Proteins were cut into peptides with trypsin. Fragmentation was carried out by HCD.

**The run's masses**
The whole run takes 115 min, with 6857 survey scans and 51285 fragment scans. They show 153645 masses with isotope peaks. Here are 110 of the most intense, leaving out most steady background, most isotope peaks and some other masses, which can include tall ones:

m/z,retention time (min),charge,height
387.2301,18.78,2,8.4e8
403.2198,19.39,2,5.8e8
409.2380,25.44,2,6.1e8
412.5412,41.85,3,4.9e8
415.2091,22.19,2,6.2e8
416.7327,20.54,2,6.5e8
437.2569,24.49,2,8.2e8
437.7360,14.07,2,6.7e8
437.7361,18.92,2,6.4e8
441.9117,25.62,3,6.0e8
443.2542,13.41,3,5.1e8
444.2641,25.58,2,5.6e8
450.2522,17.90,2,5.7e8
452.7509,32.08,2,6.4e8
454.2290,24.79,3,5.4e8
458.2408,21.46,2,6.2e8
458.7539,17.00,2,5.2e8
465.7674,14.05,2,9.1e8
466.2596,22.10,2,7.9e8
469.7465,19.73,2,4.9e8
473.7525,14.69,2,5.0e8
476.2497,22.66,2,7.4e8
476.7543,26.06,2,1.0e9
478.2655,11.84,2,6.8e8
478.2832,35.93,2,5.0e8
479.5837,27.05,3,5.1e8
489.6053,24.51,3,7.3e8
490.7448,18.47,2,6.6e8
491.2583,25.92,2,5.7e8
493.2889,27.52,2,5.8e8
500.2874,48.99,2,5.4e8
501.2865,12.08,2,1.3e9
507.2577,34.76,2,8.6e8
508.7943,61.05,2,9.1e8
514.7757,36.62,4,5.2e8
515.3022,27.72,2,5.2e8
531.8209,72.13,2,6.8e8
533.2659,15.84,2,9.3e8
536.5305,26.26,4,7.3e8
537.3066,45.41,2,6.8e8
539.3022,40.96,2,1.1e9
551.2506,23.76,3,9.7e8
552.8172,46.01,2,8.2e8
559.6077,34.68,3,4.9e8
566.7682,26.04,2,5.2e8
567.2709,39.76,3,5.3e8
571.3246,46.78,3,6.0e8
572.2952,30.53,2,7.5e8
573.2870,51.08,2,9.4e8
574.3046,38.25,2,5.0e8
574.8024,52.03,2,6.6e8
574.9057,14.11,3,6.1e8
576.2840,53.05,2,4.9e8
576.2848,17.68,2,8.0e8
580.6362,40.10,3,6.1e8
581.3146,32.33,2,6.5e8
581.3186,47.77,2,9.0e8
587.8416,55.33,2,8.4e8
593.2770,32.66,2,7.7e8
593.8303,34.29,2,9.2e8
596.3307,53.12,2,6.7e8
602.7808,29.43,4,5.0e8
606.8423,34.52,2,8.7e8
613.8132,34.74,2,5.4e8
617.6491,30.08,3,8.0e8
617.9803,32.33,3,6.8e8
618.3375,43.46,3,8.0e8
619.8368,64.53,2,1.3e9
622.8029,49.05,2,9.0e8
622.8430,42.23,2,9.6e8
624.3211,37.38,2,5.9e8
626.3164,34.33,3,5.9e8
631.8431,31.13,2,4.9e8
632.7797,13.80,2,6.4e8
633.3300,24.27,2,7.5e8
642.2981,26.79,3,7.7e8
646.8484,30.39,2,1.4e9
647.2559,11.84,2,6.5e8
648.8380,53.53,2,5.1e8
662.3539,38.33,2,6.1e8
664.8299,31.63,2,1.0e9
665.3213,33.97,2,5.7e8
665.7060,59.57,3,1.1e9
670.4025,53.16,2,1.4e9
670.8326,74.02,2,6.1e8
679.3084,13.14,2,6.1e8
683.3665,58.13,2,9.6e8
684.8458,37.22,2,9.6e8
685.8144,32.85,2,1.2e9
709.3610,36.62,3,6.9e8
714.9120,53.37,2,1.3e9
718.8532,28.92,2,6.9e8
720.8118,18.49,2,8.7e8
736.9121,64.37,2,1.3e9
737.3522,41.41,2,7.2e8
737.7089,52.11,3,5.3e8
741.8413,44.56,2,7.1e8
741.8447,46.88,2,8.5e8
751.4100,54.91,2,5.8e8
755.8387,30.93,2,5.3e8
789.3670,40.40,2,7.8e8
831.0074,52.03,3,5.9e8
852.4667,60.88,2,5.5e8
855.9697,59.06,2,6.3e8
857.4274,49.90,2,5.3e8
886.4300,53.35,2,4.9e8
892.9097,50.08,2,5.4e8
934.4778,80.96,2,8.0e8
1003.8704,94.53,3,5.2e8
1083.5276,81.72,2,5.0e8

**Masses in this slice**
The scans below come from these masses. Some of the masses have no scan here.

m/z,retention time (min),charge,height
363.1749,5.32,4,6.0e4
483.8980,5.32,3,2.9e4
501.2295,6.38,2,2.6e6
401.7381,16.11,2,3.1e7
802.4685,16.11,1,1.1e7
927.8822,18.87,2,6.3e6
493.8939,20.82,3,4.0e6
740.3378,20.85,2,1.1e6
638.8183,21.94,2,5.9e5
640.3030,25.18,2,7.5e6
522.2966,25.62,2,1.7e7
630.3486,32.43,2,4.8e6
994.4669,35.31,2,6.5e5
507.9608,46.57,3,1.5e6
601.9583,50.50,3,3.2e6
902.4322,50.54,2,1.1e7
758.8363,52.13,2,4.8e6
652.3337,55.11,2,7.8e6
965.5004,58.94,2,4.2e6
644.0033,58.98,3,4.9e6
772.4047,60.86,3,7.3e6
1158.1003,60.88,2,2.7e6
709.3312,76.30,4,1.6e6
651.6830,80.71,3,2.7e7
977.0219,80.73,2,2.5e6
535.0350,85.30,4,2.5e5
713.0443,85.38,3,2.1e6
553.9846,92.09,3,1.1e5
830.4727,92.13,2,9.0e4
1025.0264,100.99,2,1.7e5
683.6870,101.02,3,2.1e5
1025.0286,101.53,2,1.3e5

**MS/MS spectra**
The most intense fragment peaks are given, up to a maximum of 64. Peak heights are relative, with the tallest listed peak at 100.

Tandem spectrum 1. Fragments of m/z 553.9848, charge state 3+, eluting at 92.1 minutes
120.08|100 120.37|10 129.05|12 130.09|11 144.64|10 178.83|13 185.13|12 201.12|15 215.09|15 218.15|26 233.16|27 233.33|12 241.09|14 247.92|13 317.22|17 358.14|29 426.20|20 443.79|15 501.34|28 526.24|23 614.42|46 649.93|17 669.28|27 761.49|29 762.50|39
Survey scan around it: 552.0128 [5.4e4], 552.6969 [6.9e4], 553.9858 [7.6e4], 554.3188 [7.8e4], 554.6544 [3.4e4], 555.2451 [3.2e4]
What each peak is: immonium F = 120.08 | y1-NH3 = 130.09 | LA internal = 185.13 | y2-NH3 = 201.12 | y2 = 218.15 | y3 = 317.22 | b3 = 358.14 | y5 = 501.34 | y6 = 614.42 | b6-H2O = 669.28 | y7 = 761.49
Proposed peptide: QNDIESVLFLLAVAK
Conf.: 0.90

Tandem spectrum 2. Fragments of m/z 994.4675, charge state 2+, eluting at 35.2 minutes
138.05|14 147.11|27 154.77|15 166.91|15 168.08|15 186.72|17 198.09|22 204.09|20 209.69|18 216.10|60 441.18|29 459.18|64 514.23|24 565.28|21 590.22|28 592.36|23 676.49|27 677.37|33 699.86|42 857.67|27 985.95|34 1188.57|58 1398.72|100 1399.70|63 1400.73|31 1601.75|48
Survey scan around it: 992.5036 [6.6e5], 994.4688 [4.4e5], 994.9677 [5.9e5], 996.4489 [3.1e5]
What each peak is: y1 = 147.11 | b2-H2O = 198.09 | b2 = 216.10 | b4-H2O = 441.18 | b4 = 459.18 | b5 = 590.22 | y6 = 677.37 | y13^2 = 699.86 | p-NH3^2 = 985.95 | y11 = 1188.57 | y13 = 1398.72
Proposed peptide: NTENMPISHTDALC(cam)GSIK
Conf.: 0.90

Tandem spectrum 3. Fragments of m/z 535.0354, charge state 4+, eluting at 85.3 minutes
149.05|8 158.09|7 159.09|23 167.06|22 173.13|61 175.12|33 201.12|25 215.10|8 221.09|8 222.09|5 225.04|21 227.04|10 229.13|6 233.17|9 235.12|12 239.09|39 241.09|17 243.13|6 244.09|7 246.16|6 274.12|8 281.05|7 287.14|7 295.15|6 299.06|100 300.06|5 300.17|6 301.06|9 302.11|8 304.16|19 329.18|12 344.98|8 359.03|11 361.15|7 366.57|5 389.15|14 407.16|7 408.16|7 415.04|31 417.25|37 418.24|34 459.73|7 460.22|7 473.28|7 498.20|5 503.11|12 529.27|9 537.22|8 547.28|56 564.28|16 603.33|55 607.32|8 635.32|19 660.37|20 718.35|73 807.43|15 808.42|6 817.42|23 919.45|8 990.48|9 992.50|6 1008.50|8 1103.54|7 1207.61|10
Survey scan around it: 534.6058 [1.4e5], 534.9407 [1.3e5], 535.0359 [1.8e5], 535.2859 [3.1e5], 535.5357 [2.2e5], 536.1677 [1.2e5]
What each peak is: y1-NH3 = 158.09 | immonium W = 159.09 | a2 = 173.13 | y1 = 175.12 | b2 = 201.12 | y2-NH3 = 287.14 | y2 = 304.16 | b3 = 329.18 | y3 = 417.25 | b4 = 460.22 | PHLTD internal = 564.28 | y4 = 603.33 | PHLTDA internal = 635.32 | y5 = 718.35 | y6 = 817.42 | b11 = 1207.61
Proposed peptide: TVQMIPHLTDAIVDWIER
Conf.: 0.99

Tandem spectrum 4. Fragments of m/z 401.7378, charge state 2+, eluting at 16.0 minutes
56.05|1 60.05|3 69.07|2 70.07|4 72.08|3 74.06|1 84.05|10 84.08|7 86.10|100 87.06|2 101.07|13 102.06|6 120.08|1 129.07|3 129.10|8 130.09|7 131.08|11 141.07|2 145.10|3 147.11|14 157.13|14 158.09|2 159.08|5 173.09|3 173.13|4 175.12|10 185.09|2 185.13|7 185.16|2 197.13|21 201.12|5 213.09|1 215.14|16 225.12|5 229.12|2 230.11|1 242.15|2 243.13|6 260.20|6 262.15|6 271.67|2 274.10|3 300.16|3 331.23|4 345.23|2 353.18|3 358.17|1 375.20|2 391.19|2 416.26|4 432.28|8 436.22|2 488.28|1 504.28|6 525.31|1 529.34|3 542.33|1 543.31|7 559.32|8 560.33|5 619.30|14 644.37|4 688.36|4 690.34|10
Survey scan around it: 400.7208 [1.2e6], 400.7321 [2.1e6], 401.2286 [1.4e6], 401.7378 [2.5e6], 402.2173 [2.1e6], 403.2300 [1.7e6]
What each peak is: immonium T = 74.06 | immonium E-H2O = 84.05 | immonium K-NH3 = 84.08 | immonium L/I = 86.10 | immonium Q = 101.07 | a1 = 102.06 | y1-H2O = 129.10 | y1-NH3 = 130.09 | TA-CO internal = 145.10 | y1 = 147.11 | AL-CO internal = 157.13 | TA internal = 173.09 | AL internal = 185.13 | a2 = 215.14 | b2-H2O = 225.12 | QT internal = 230.11 | LQ internal = 242.15 | b2 = 243.13 | y2 = 260.20 | y5-H2O^2 = 271.67 | y3 = 331.23 | b3-H2O = 353.18 | y4 = 432.28 | y5-H2O = 542.33 | y5-NH3 = 543.31
Proposed peptide: ELQTALK
Conf.: 0.99

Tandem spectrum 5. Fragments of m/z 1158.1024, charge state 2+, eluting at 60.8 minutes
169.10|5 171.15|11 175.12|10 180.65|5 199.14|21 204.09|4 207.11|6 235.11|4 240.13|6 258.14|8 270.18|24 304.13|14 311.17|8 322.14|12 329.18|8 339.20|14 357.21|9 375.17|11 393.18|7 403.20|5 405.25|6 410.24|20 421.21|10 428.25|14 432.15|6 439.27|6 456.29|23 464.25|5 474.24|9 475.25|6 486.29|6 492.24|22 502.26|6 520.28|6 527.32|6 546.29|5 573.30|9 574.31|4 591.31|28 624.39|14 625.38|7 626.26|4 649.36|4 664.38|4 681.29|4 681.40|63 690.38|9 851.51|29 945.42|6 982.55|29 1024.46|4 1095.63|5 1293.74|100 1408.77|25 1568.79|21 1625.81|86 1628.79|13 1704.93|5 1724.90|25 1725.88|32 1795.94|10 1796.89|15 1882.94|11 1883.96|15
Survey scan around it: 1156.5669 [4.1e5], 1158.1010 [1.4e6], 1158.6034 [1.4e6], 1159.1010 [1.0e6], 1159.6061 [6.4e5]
What each peak is: PA internal = 169.10 | a2 = 171.15 | y1 = 175.12 | b2 = 199.14 | AY-CO internal = 207.11 | AY internal = 235.11 | APA internal = 240.13 | SAV internal = 258.14 | b3 = 270.18 | AYS-H2O internal = 304.13 | AYS internal = 322.14 | IGPA internal = 339.20 | AYSA internal = 393.18 | VAYS internal = 421.21 | VGC(cam)D internal = 432.15 | y4-NH3 = 439.27 | y4 = 456.29 | b5 = 520.28 | b6-H2O = 573.30 | b6 = 591.31 | y6 = 624.39 | y7-NH3 = 664.38 | y7 = 681.40 | b7 = 690.38 | y9 = 851.51 | y10 = 982.55 | y11 = 1095.63 | y13 = 1293.74 | y14 = 1408.77 | y15 = 1568.79 | y16 = 1625.81 | y17 = 1724.90 | y19 = 1882.94 | y19 M+1 = 1883.96
Proposed peptide: VVAYSAVGC(cam)DPTIMGIGPAPAIR
Conf.: 0.99

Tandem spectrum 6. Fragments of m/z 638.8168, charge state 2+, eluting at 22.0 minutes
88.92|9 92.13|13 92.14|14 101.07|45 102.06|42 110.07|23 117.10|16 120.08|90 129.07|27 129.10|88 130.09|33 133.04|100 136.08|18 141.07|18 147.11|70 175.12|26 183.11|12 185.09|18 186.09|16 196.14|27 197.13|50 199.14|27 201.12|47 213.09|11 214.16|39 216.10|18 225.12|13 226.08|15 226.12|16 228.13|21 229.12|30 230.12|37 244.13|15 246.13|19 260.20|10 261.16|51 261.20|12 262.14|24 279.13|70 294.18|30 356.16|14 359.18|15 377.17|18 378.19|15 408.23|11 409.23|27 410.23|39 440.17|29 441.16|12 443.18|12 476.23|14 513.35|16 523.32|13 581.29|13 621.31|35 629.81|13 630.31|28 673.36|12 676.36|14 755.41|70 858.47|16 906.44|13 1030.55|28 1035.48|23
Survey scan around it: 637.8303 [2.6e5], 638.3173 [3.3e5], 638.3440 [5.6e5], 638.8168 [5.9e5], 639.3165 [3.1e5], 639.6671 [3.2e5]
What each peak is: a1 = 101.07 | immonium E = 102.06 | y1-H2O = 129.10 | y1-NH3 = 130.09 | y1 = 147.11 | a2 = 214.16 | b2-NH3 = 225.12 | y2-H2O = 244.13 | y2 = 262.14 | y3 = 377.17 | y4 = 476.23 | p-H2O^2 = 629.81 | p-NH3^2 = 630.31 | y6 = 676.36 | y8 = 906.44 | y9 = 1035.48
Proposed peptide: QIETETVVDDK
Conf.: 0.99

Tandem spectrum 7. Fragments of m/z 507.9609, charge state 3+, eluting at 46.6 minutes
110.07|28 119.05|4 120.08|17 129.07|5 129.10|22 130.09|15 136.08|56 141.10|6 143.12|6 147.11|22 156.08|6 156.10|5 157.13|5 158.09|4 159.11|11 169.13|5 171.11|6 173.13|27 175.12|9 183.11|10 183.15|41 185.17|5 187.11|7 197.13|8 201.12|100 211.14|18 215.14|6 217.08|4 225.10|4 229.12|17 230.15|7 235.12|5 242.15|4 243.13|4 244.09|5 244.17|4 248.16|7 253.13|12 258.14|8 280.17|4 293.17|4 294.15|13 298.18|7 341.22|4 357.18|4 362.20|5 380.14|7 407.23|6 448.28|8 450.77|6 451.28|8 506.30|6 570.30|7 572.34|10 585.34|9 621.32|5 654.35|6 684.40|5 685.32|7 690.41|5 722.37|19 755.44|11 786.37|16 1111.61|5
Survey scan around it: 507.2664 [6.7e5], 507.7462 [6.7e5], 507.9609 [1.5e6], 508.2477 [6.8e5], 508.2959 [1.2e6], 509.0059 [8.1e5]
What each peak is: immonium H = 110.07 | y1-H2O = 129.10 | y1-NH3 = 130.09 | y1 = 147.11 | a2 = 183.15 | b2 = 211.14 | y2-H2O = 230.15 | LGA internal = 242.15 | GAD internal = 244.09 | y2 = 248.16 | SLG internal = 258.14 | b3-H2O = 280.17 | y5^2 = 293.17 | b3 = 298.18 | LGAD internal = 357.18 | y4 = 448.28 | y5 = 585.34 | b7 = 654.35 | y6 = 684.40 | y7 = 755.44 | y11 = 1111.61
Proposed peptide: PLSLGADIAVHSITK
Conf.: 0.99

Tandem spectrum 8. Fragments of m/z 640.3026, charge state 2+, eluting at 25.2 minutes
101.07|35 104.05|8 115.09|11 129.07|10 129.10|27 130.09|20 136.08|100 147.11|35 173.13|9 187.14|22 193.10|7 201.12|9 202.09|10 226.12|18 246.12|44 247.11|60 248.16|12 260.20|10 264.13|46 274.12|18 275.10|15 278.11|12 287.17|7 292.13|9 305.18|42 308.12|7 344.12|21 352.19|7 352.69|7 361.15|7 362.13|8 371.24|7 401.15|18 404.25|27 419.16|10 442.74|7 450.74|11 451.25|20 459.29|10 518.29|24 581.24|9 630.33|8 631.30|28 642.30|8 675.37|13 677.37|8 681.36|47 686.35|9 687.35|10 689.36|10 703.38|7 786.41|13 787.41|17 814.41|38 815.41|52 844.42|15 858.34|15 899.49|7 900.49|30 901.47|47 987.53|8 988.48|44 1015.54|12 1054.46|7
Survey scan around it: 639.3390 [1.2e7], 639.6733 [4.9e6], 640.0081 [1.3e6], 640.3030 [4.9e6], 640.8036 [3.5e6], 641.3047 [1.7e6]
What each peak is: a1 = 101.07 | y1-H2O = 129.10 | y1-NH3 = 130.09 | immonium Y = 136.08 | y1 = 147.11 | y2 = 248.16 | a2 = 264.13 | b2-H2O = 274.12 | b2-NH3 = 275.10 | YN internal = 278.11 | y3-H2O = 287.17 | b2 = 292.13 | y3 = 305.18 | YSG internal = 308.12 | b3-H2O = 361.15 | b3-NH3 = 362.13 | y4 = 404.25 | b4-NH3 = 419.16 | y5 = 518.29 | b5-H2O = 581.24 | p-H2O^2 = 631.30 | y6 = 681.36 | y7 = 844.42 | b7-H2O = 858.34 | y9 = 988.48
Proposed peptide: QYSGYYNVGTK
Conf.: 0.99

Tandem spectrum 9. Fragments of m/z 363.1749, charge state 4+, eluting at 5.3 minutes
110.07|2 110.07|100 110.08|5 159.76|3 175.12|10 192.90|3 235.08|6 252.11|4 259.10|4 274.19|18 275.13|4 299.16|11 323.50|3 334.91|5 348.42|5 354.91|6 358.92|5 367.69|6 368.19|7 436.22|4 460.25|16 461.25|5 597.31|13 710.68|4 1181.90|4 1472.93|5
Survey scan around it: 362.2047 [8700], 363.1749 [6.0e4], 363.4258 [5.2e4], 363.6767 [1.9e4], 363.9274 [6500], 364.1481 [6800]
What each peak is: immonium H = 110.07 | y1 = 175.12 | b2-NH3 = 235.08 | b2 = 252.11 | y2 = 274.19 | HH internal = 275.13 | y5^2 = 299.16 | y8^3 = 323.50 | p-NH3^4 = 358.92 | y6^2 = 367.69 | y7^2 = 436.22 | y4 = 460.25 | y5 = 597.31
Proposed peptide: NHETPHHHGEVR
Conf.: 0.99

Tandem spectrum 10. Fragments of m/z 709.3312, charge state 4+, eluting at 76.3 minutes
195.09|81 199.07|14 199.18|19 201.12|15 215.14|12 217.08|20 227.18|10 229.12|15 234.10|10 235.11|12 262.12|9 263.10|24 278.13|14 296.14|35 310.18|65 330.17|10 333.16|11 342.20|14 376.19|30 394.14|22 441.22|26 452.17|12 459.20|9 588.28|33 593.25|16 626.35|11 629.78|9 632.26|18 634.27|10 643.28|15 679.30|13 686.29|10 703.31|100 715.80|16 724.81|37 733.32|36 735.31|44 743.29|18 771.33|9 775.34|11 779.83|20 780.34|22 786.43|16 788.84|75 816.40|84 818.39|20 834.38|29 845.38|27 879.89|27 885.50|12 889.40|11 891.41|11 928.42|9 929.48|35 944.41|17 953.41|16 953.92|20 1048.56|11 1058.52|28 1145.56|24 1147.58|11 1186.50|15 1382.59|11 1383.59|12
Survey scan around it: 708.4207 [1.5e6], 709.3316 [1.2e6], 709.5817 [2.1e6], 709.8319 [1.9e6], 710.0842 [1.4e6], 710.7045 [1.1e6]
What each peak is: b2 = 195.09 | SE-H2O internal = 199.07 | LI-CO internal = 199.18 | LS internal = 201.12 | SE internal = 217.08 | LI internal = 227.18 | ID internal = 229.12 | DF-CO internal = 235.11 | DF internal = 263.10 | b3-H2O = 278.13 | b3 = 296.14 | y2 = 310.18 | LSE internal = 330.17 | LID internal = 342.20 | EFV internal = 376.19 | DFM internal = 394.14 | y3 = 441.22 | GPHC(cam) internal = 452.17 | b4 = 459.20 | y4 = 588.28 | b11-H2O^2 = 634.27 | b11^2 = 643.28 | y5-NH3 = 686.29 | y5 = 703.31 | b12-H2O^2 = 715.80 | b12^2 = 724.81 | b6 = 735.31 | b13-H2O^2 = 779.83 | b13-NH3^2 = 780.34 | b13^2 = 788.84 | y6 = 816.40 | b7 = 834.38 | b14^2 = 845.38 | b15-H2O^2 = 879.89 | b8 = 891.41 | y7 = 929.48 | b16-H2O^2 = 944.41 | b16^2 = 953.41 | y8 = 1058.52 | y9 = 1145.56
Proposed peptide: GHTYEFVGPHC(cam)YQLSELIDFMYK
Conf.: 0.99

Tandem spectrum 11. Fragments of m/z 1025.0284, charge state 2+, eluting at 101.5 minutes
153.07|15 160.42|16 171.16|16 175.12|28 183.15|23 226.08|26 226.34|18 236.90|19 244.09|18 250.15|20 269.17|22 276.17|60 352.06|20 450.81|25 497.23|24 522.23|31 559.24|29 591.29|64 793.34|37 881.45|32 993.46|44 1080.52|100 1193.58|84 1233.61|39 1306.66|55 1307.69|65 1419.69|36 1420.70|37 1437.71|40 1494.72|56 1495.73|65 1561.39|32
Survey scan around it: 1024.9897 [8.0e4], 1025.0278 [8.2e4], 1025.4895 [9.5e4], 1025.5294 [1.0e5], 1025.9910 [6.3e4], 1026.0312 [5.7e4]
What each peak is: y1 = 175.12 | y5 = 591.29 | y7 = 793.34 | y17^2 = 881.45 | y9 = 993.46 | y10 = 1080.52 | y11 = 1193.58 | y12 = 1306.66 | y13-H2O = 1419.69 | y13-NH3 = 1420.70 | y13 = 1437.71 | y14 = 1494.72 | y14 M+1 = 1495.73
Proposed peptide: SSLGPLGMLLSSLSDGDMIR
Conf.: 0.99

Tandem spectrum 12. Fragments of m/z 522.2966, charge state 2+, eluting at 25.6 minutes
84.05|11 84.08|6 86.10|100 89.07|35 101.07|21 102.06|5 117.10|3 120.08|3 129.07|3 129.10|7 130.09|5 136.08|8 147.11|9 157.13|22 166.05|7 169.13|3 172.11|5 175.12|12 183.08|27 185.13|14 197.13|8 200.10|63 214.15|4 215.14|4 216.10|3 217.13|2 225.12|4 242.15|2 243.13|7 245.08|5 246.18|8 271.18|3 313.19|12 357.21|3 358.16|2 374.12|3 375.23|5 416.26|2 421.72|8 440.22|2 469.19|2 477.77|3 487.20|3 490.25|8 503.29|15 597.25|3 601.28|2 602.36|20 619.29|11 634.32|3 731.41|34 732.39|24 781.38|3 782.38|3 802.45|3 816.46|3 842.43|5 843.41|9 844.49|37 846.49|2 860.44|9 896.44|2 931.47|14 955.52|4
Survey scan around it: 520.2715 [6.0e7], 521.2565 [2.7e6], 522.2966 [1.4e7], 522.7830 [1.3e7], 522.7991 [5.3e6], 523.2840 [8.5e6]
What each peak is: immonium E-H2O = 84.05 | immonium L/I = 86.10 | immonium Q = 101.07 | immonium E = 102.06 | a2 = 172.11 | y1 = 175.12 | b2-NH3 = 183.08 | b2 = 200.10 | QI-CO internal = 214.15 | IE-CO internal = 215.14 | SQ internal = 216.10 | IE-H2O internal = 225.12 | QI internal = 242.15 | IE internal = 243.13 | y2-NH3 = 271.18 | b3 = 313.19 | y3 = 416.26 | y8-H2O^2 = 477.77 | y4 = 503.29 | y5 = 602.36 | y6 = 731.41 | y7 = 844.49 | y8-NH3 = 955.52
Proposed peptide: AQIEVSQIR
Conf.: 0.99

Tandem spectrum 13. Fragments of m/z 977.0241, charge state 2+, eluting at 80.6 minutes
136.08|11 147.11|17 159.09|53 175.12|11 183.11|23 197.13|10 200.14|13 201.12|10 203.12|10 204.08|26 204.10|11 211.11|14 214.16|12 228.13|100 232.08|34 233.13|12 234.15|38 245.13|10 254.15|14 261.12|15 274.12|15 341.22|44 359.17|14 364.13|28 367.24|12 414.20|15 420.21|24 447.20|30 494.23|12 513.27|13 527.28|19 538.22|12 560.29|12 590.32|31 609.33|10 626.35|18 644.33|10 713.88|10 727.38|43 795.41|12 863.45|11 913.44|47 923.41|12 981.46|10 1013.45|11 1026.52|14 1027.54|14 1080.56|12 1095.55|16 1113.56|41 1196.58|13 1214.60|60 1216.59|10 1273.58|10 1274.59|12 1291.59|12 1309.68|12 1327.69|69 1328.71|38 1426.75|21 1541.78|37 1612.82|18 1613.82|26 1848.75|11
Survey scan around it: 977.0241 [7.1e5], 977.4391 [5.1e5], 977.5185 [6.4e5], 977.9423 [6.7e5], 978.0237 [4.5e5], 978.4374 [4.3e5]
What each peak is: y1 = 147.11 | SL-H2O internal = 183.11 | a2 = 200.14 | SL internal = 201.12 | b2-NH3 = 211.11 | b2 = 228.13 | y2 = 234.15 | b3 = 341.22 | NLAD internal = 414.20 | y4 = 420.21 | b5 = 527.28 | y6 = 590.32 | b6-NH3 = 609.33 | b6 = 626.35 | y14^2 = 713.88 | y7 = 727.38 | y17^2 = 863.45 | y9 = 913.44 | y10 = 1026.52 | y11-H2O = 1095.55 | y11 = 1113.56 | y12-H2O = 1196.58 | y12 = 1214.60 | y13-H2O = 1309.68 | y13 = 1327.69 | y14 = 1426.75 | y15 = 1541.78 | y16 = 1612.82 | y16 M+1 = 1613.82
Proposed peptide: LNLADVLTSLGEHGIADSK
Conf.: 0.99

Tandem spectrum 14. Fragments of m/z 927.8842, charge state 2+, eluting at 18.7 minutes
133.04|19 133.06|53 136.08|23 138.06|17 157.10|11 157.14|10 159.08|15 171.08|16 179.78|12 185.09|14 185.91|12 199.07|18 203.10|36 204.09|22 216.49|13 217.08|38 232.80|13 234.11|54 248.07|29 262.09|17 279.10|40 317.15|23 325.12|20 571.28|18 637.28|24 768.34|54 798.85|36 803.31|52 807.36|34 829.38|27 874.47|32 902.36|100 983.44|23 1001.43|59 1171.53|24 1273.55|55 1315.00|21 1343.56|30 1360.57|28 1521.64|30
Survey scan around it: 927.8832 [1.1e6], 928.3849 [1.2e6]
What each peak is: immonium C(cam) = 133.04 | y1 = 133.06 | immonium Y = 136.08 | AS internal = 159.08 | TT-H2O internal = 185.09 | TT internal = 203.10 | y2-NH3 = 217.08 | y2 = 234.11 | SC(cam) internal = 248.07 | C(cam)T internal = 262.09 | b2 = 279.10 | y3-H2O = 317.15 | b12^2 = 637.28 | b7 = 803.31 | b8 = 902.36 | b9-H2O = 983.44 | b9 = 1001.43 | y11-H2O = 1171.53 | b12 = 1273.55 | b13-NH3 = 1343.56 | b13 = 1360.57
Proposed peptide: YDASNDHVVSNASC(cam)TTN
Conf.: 0.99

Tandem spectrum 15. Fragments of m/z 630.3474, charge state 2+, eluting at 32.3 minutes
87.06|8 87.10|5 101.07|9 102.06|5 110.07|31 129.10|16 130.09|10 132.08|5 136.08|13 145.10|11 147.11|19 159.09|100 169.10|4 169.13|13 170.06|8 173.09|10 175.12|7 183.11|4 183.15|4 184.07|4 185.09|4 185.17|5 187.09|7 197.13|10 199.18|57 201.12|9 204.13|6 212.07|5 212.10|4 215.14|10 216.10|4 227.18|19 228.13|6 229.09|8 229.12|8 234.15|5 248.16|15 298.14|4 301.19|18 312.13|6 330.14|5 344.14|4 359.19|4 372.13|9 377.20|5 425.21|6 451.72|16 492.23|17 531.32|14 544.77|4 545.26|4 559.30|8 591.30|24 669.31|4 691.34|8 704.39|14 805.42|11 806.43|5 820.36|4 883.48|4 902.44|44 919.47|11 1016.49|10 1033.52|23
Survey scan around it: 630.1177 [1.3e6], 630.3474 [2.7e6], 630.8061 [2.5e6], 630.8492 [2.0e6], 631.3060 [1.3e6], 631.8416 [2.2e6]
What each peak is: immonium N = 87.06 | immonium E = 102.06 | y1-H2O = 129.10 | y1-NH3 = 130.09 | y1 = 147.11 | TI-H2O internal = 197.13 | a2 = 199.18 | TI internal = 215.14 | NT internal = 216.10 | b2 = 227.18 | LN internal = 228.13 | NN internal = 229.09 | y2 = 248.16 | NNT-H2O internal = 312.13 | NNT internal = 330.14 | y3-H2O = 359.19 | y3 = 377.20 | y8-NH3^2 = 451.72 | y4 = 492.23 | y5 = 591.30 | y6 = 704.39 | b8 = 883.48 | y8-NH3 = 902.44 | y8 = 919.47 | y9-NH3 = 1016.49 | y9 = 1033.52
Proposed peptide: LLNNTIVDETK
Conf.: 0.99

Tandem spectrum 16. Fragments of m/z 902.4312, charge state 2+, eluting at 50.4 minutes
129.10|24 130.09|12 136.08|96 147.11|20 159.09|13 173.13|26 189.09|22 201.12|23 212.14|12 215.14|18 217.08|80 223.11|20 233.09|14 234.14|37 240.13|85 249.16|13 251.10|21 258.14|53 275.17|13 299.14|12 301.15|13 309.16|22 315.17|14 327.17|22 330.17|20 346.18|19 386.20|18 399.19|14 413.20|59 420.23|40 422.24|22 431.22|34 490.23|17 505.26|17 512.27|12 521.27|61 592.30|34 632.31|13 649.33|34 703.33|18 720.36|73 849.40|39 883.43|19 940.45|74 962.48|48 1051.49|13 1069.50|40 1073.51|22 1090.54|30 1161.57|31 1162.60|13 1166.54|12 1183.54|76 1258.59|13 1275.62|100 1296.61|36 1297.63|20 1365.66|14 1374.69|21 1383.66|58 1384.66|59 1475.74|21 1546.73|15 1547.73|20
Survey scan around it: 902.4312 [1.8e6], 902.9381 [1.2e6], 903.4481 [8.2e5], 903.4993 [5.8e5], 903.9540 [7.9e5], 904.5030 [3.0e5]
What each peak is: y1-H2O = 129.10 | y1-NH3 = 130.09 | immonium Y = 136.08 | y1 = 147.11 | immonium W = 159.09 | SI-CO internal = 173.13 | SI internal = 201.12 | YS-CO internal = 223.11 | YS-H2O internal = 233.09 | y2 = 234.14 | b3-H2O = 240.13 | YS internal = 251.10 | b3 = 258.14 | AQT internal = 301.15 | SLN internal = 315.17 | y3 = 420.23 | b5-H2O = 490.23 | y4 = 521.27 | y5-NH3 = 632.31 | y5 = 649.33 | y6-NH3 = 703.33 | y6 = 720.36 | y7 = 883.43 | y8 = 940.45 | y9-H2O = 1051.49 | y9 = 1069.50 | y10 = 1183.54 | y11 = 1296.61 | y12-H2O = 1365.66 | y12 = 1383.66 | b13 = 1384.66 | y13 = 1546.73 | y13 M+1 = 1547.73
Proposed peptide: GSIYSLNEGYAQTWSK
Conf.: 0.99
Probably mixed in: SEITVNAQLEQSTEQK/2 at m/z 902.95, with b2 = 217.08 | y2 = 275.17 | b3 = 330.17 | b4 = 431.22 | y4 = 505.26 | y5 = 592.30 | y7 = 849.40 | y8 = 962.48 | y9 = 1090.54 | y10 = 1161.57 | y11 = 1275.62 | y12 = 1374.69 | y13 = 1475.74

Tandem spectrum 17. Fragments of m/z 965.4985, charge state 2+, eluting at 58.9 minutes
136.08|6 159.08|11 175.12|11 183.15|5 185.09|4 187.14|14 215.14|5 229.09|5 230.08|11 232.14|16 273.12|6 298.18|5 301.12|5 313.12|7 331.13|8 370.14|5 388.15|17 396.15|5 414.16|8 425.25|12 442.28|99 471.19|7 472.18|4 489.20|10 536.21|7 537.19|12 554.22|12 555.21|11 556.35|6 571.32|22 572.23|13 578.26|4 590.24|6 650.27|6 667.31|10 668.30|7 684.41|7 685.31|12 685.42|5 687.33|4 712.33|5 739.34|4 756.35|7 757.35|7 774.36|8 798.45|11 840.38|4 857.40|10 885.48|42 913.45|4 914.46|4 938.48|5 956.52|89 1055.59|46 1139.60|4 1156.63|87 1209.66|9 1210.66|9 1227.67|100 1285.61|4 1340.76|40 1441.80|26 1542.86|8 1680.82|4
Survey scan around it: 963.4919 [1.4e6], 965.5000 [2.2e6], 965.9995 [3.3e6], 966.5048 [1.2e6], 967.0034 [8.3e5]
What each peak is: b2 = 159.08 | y1 = 175.12 | TL-CO internal = 187.14 | TL internal = 215.14 | ND internal = 230.08 | y2 = 232.14 | b3 = 273.12 | NDT-H2O internal = 313.12 | NDT internal = 331.13 | b4-H2O = 370.14 | b4 = 388.15 | y4-NH3 = 425.25 | y4 = 442.28 | b5-H2O = 471.19 | b5 = 489.20 | y5 = 571.32 | b6-H2O = 572.23 | b6 = 590.24 | y6 = 684.41 | b8-H2O = 756.35 | b8-NH3 = 757.35 | b8 = 774.36 | y7 = 798.45 | b9-H2O = 857.40 | y8 = 885.48 | y9 = 956.52 | y10 = 1055.59 | y11-NH3 = 1139.60 | y11 = 1156.63 | y12-H2O = 1209.66 | y12-H2O M+1 = 1210.66 | y12 = 1227.67 | y13 = 1340.76 | y14 = 1441.80 | y15 = 1542.86
Proposed peptide: SANDTTLATVASNLEPIGR
Conf.: 0.99

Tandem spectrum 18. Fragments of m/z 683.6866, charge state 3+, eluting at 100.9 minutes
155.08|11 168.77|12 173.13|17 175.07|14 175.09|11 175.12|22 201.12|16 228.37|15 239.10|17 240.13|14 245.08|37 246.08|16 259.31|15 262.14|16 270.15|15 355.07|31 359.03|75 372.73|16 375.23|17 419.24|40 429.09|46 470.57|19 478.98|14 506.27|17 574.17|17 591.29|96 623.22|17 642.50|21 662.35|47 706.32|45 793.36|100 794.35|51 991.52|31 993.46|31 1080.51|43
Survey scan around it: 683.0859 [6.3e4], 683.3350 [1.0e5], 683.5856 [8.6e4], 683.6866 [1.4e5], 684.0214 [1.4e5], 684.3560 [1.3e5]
Same neutral mass as scan 11, at another charge. Recurring here: that scan's y1, y5, y7, y9 and y10.
What each peak is: b2 = 175.07 | y1 = 175.12 | b3-H2O = 270.15 | y3 = 419.24 | y5 = 591.29 | y6 = 706.32 | y7 = 793.36 | y9 = 993.46 | y10 = 1080.51
Proposed peptide: SSLGPLGMLLSSLSDGDMIR
Conf.: 0.90

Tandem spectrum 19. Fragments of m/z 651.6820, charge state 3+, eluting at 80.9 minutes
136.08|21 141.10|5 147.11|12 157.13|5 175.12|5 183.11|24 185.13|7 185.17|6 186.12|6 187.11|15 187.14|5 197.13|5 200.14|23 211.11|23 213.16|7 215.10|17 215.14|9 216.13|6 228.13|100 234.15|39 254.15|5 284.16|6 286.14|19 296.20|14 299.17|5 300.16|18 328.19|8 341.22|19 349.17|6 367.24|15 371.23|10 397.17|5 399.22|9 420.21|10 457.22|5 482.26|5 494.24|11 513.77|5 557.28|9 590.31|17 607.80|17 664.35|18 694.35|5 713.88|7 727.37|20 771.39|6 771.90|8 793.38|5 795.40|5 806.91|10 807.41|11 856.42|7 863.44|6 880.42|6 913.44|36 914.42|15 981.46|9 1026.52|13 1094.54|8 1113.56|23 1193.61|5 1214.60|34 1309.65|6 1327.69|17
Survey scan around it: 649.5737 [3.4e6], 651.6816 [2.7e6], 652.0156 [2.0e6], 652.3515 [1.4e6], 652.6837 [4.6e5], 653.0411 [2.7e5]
The same neutral mass as scan 13, in a different charge state and at about the same time. The peaks in common include that scan's y6, y7, y9, y10, y11, y12, y13 and y14^2.
What each peak is: y1 = 147.11 | LA-CO internal = 157.13 | LA internal = 185.13 | VL-CO internal = 185.17 | DV-CO internal = 187.11 | LT-CO internal = 187.14 | LT-H2O internal = 197.13 | a2 = 200.14 | b2-NH3 = 211.11 | VL internal = 213.16 | DV internal = 215.10 | LT internal = 215.14 | y2-H2O = 216.13 | b2 = 228.13 | y2 = 234.15 | ADV internal = 286.14 | NLA internal = 299.17 | LAD internal = 300.16 | DVL internal = 328.19 | b3 = 341.22 | y3 = 349.17 | LADV internal = 399.22 | y4 = 420.21 | y9^2 = 457.22 | y10^2 = 513.77 | y11^2 = 557.28 | y6 = 590.31 | y12^2 = 607.80 | y13^2 = 664.35 | y14^2 = 713.88 | y7 = 727.37 | y15^2 = 771.39 | y15^2 M+1 = 771.90 | y16^2 = 806.91 | y16^2 M+1 = 807.41 | y8 = 856.42 | y9 = 913.44 | y10 = 1026.52 | y11 = 1113.56 | y12 = 1214.60 | y13 = 1327.69
Proposed peptide: LNLADVLTSLGEHGIADSK
Conf.: 0.99

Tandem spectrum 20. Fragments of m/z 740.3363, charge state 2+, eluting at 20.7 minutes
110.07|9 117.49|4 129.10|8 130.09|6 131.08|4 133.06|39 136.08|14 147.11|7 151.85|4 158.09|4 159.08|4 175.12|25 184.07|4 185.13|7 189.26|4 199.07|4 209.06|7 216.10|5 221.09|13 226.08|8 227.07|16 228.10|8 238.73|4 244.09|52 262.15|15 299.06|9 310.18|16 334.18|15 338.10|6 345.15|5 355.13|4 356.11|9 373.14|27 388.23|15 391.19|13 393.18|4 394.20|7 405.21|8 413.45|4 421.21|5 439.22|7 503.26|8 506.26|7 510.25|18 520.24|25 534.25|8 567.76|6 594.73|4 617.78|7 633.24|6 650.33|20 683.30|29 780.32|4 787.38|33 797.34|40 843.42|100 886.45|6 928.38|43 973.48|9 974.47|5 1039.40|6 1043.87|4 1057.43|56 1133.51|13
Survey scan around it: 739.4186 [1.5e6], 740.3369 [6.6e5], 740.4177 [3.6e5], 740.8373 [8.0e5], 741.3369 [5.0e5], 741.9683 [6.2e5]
What each peak is: immonium H = 110.07 | a2 = 131.08 | y1-NH3 = 158.09 | b2 = 159.08 | y1 = 175.12 | b3-H2O = 228.10 | y3 = 388.23 | y6^2 = 394.20 | y4 = 503.26 | y10^2 = 617.78 | y5 = 650.33 | y6 = 787.38 | y7 = 886.45 | y8 = 973.48 | y9 = 1133.51
Proposed peptide: ASSTC(cam)SVHFDNVR
Conf.: 0.99

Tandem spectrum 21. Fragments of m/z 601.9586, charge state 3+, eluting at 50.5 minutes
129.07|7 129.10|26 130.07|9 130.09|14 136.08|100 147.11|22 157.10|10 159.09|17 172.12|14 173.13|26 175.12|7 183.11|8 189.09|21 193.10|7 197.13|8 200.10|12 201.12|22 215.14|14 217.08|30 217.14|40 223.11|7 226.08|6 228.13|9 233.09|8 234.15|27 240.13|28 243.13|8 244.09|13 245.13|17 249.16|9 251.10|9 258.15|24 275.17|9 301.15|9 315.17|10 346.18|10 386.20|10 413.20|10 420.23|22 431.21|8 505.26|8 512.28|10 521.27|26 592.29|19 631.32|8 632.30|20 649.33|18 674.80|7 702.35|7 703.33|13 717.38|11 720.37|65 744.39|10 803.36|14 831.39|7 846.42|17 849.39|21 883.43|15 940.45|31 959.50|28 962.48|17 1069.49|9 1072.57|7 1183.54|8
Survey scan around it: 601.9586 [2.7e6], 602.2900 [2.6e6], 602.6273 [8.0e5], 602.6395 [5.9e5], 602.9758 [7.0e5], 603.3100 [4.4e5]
The same neutral mass as scan 16, in a different charge state and at about the same time. Recurring here: scan 16's y3, y4, y5, y6, y7, y8, y9 and y10.
What each peak is: y1-H2O = 129.10 | y1-NH3 = 130.09 | immonium Y = 136.08 | y1 = 147.11 | immonium W = 159.09 | SI-CO internal = 173.13 | SI-H2O internal = 183.11 | AQ internal = 200.10 | SI internal = 201.12 | YS-CO internal = 223.11 | NE-H2O internal = 226.08 | LN internal = 228.13 | YS-H2O internal = 233.09 | y2 = 234.15 | b3-H2O = 240.13 | NE internal = 244.09 | YS internal = 251.10 | b3 = 258.15 | AQT internal = 301.15 | SLN internal = 315.17 | y3 = 420.23 | y4 = 521.27 | y5-H2O = 631.32 | y5-NH3 = 632.30 | y5 = 649.33 | y6-H2O = 702.35 | y6-NH3 = 703.33 | y6 = 720.37 | y7 = 883.43 | y8 = 940.45 | y9 = 1069.49 | y10 = 1183.54
Proposed peptide: GSIYSLNEGYAQTWSK
Conf.: 0.99

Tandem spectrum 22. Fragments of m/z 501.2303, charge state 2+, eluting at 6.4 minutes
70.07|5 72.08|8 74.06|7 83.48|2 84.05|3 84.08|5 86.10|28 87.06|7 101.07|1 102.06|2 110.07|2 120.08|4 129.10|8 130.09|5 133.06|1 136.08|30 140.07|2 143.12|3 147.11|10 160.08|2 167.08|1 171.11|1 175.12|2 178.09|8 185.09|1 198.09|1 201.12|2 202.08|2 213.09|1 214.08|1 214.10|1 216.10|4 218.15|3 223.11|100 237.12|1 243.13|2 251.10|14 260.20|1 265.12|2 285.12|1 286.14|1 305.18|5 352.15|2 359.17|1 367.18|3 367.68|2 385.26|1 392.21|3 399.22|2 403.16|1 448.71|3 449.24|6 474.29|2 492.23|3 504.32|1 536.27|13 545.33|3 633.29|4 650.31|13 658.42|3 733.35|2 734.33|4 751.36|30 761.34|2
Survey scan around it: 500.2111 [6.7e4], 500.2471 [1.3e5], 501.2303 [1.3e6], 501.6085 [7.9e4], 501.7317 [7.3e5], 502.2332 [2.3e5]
What each peak is: immonium T = 74.06 | immonium K-NH3 = 84.08 | immonium N = 87.06 | y1-H2O = 129.10 | y1-NH3 = 130.09 | immonium Y = 136.08 | y1 = 147.11 | TN-H2O internal = 198.09 | y2-NH3 = 201.12 | NS internal = 202.08 | TN internal = 216.10 | y2 = 218.15 | a2 = 223.11 | YT-CO internal = 237.12 | b2 = 251.10 | YT internal = 265.12 | y3 = 305.18 | b3 = 352.15 | y8-H2O^2 = 367.18 | y4 = 392.21 | y9-H2O^2 = 448.71 | y5 = 449.24 | p-H2O^2 = 492.23 | y6 = 536.27 | y7-NH3 = 633.29 | y7 = 650.31 | y8-H2O = 733.35 | y8-NH3 = 734.33 | y8 = 751.36
Proposed peptide: SYTNSGSSAK
Conf.: 0.99

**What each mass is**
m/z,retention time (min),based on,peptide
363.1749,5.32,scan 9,NHETPHHHGEVR
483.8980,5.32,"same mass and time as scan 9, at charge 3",NHETPHHHGEVR
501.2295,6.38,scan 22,SYTNSGSSAK
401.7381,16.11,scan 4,ELQTALK
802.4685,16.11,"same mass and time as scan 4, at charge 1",ELQTALK
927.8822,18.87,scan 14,YDASNDHVVSNASC(cam)TTN
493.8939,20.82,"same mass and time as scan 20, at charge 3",ASSTC(cam)SVHFDNVR
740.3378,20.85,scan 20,ASSTC(cam)SVHFDNVR
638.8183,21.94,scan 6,QIETETVVDDK
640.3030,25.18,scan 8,QYSGYYNVGTK
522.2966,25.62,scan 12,AQIEVSQIR
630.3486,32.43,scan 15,LLNNTIVDETK
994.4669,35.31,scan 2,NTENMPISHTDALC(cam)GSIK
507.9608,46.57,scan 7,PLSLGADIAVHSITK
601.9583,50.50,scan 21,GSIYSLNEGYAQTWSK
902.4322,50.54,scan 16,GSIYSLNEGYAQTWSK
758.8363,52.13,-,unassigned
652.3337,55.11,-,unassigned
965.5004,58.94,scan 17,SANDTTLATVASNLEPIGR
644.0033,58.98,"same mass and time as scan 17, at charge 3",SANDTTLATVASNLEPIGR
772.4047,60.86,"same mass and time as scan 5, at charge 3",VVAYSAVGC(cam)DPTIMGIGPAPAIR
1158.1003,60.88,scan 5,VVAYSAVGC(cam)DPTIMGIGPAPAIR
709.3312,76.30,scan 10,GHTYEFVGPHC(cam)YQLSELIDFMYK
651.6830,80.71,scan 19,LNLADVLTSLGEHGIADSK
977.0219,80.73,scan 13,LNLADVLTSLGEHGIADSK
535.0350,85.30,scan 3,TVQMIPHLTDAIVDWIER
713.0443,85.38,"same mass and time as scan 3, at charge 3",TVQMIPHLTDAIVDWIER
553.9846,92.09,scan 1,QNDIESVLFLLAVAK
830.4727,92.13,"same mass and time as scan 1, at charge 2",QNDIESVLFLLAVAK
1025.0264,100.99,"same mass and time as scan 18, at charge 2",SSLGPLGMLLSSLSDGDMIR
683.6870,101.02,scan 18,SSLGPLGMLLSSLSDGDMIR
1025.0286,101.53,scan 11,SSLGPLGMLLSSLSDGDMIR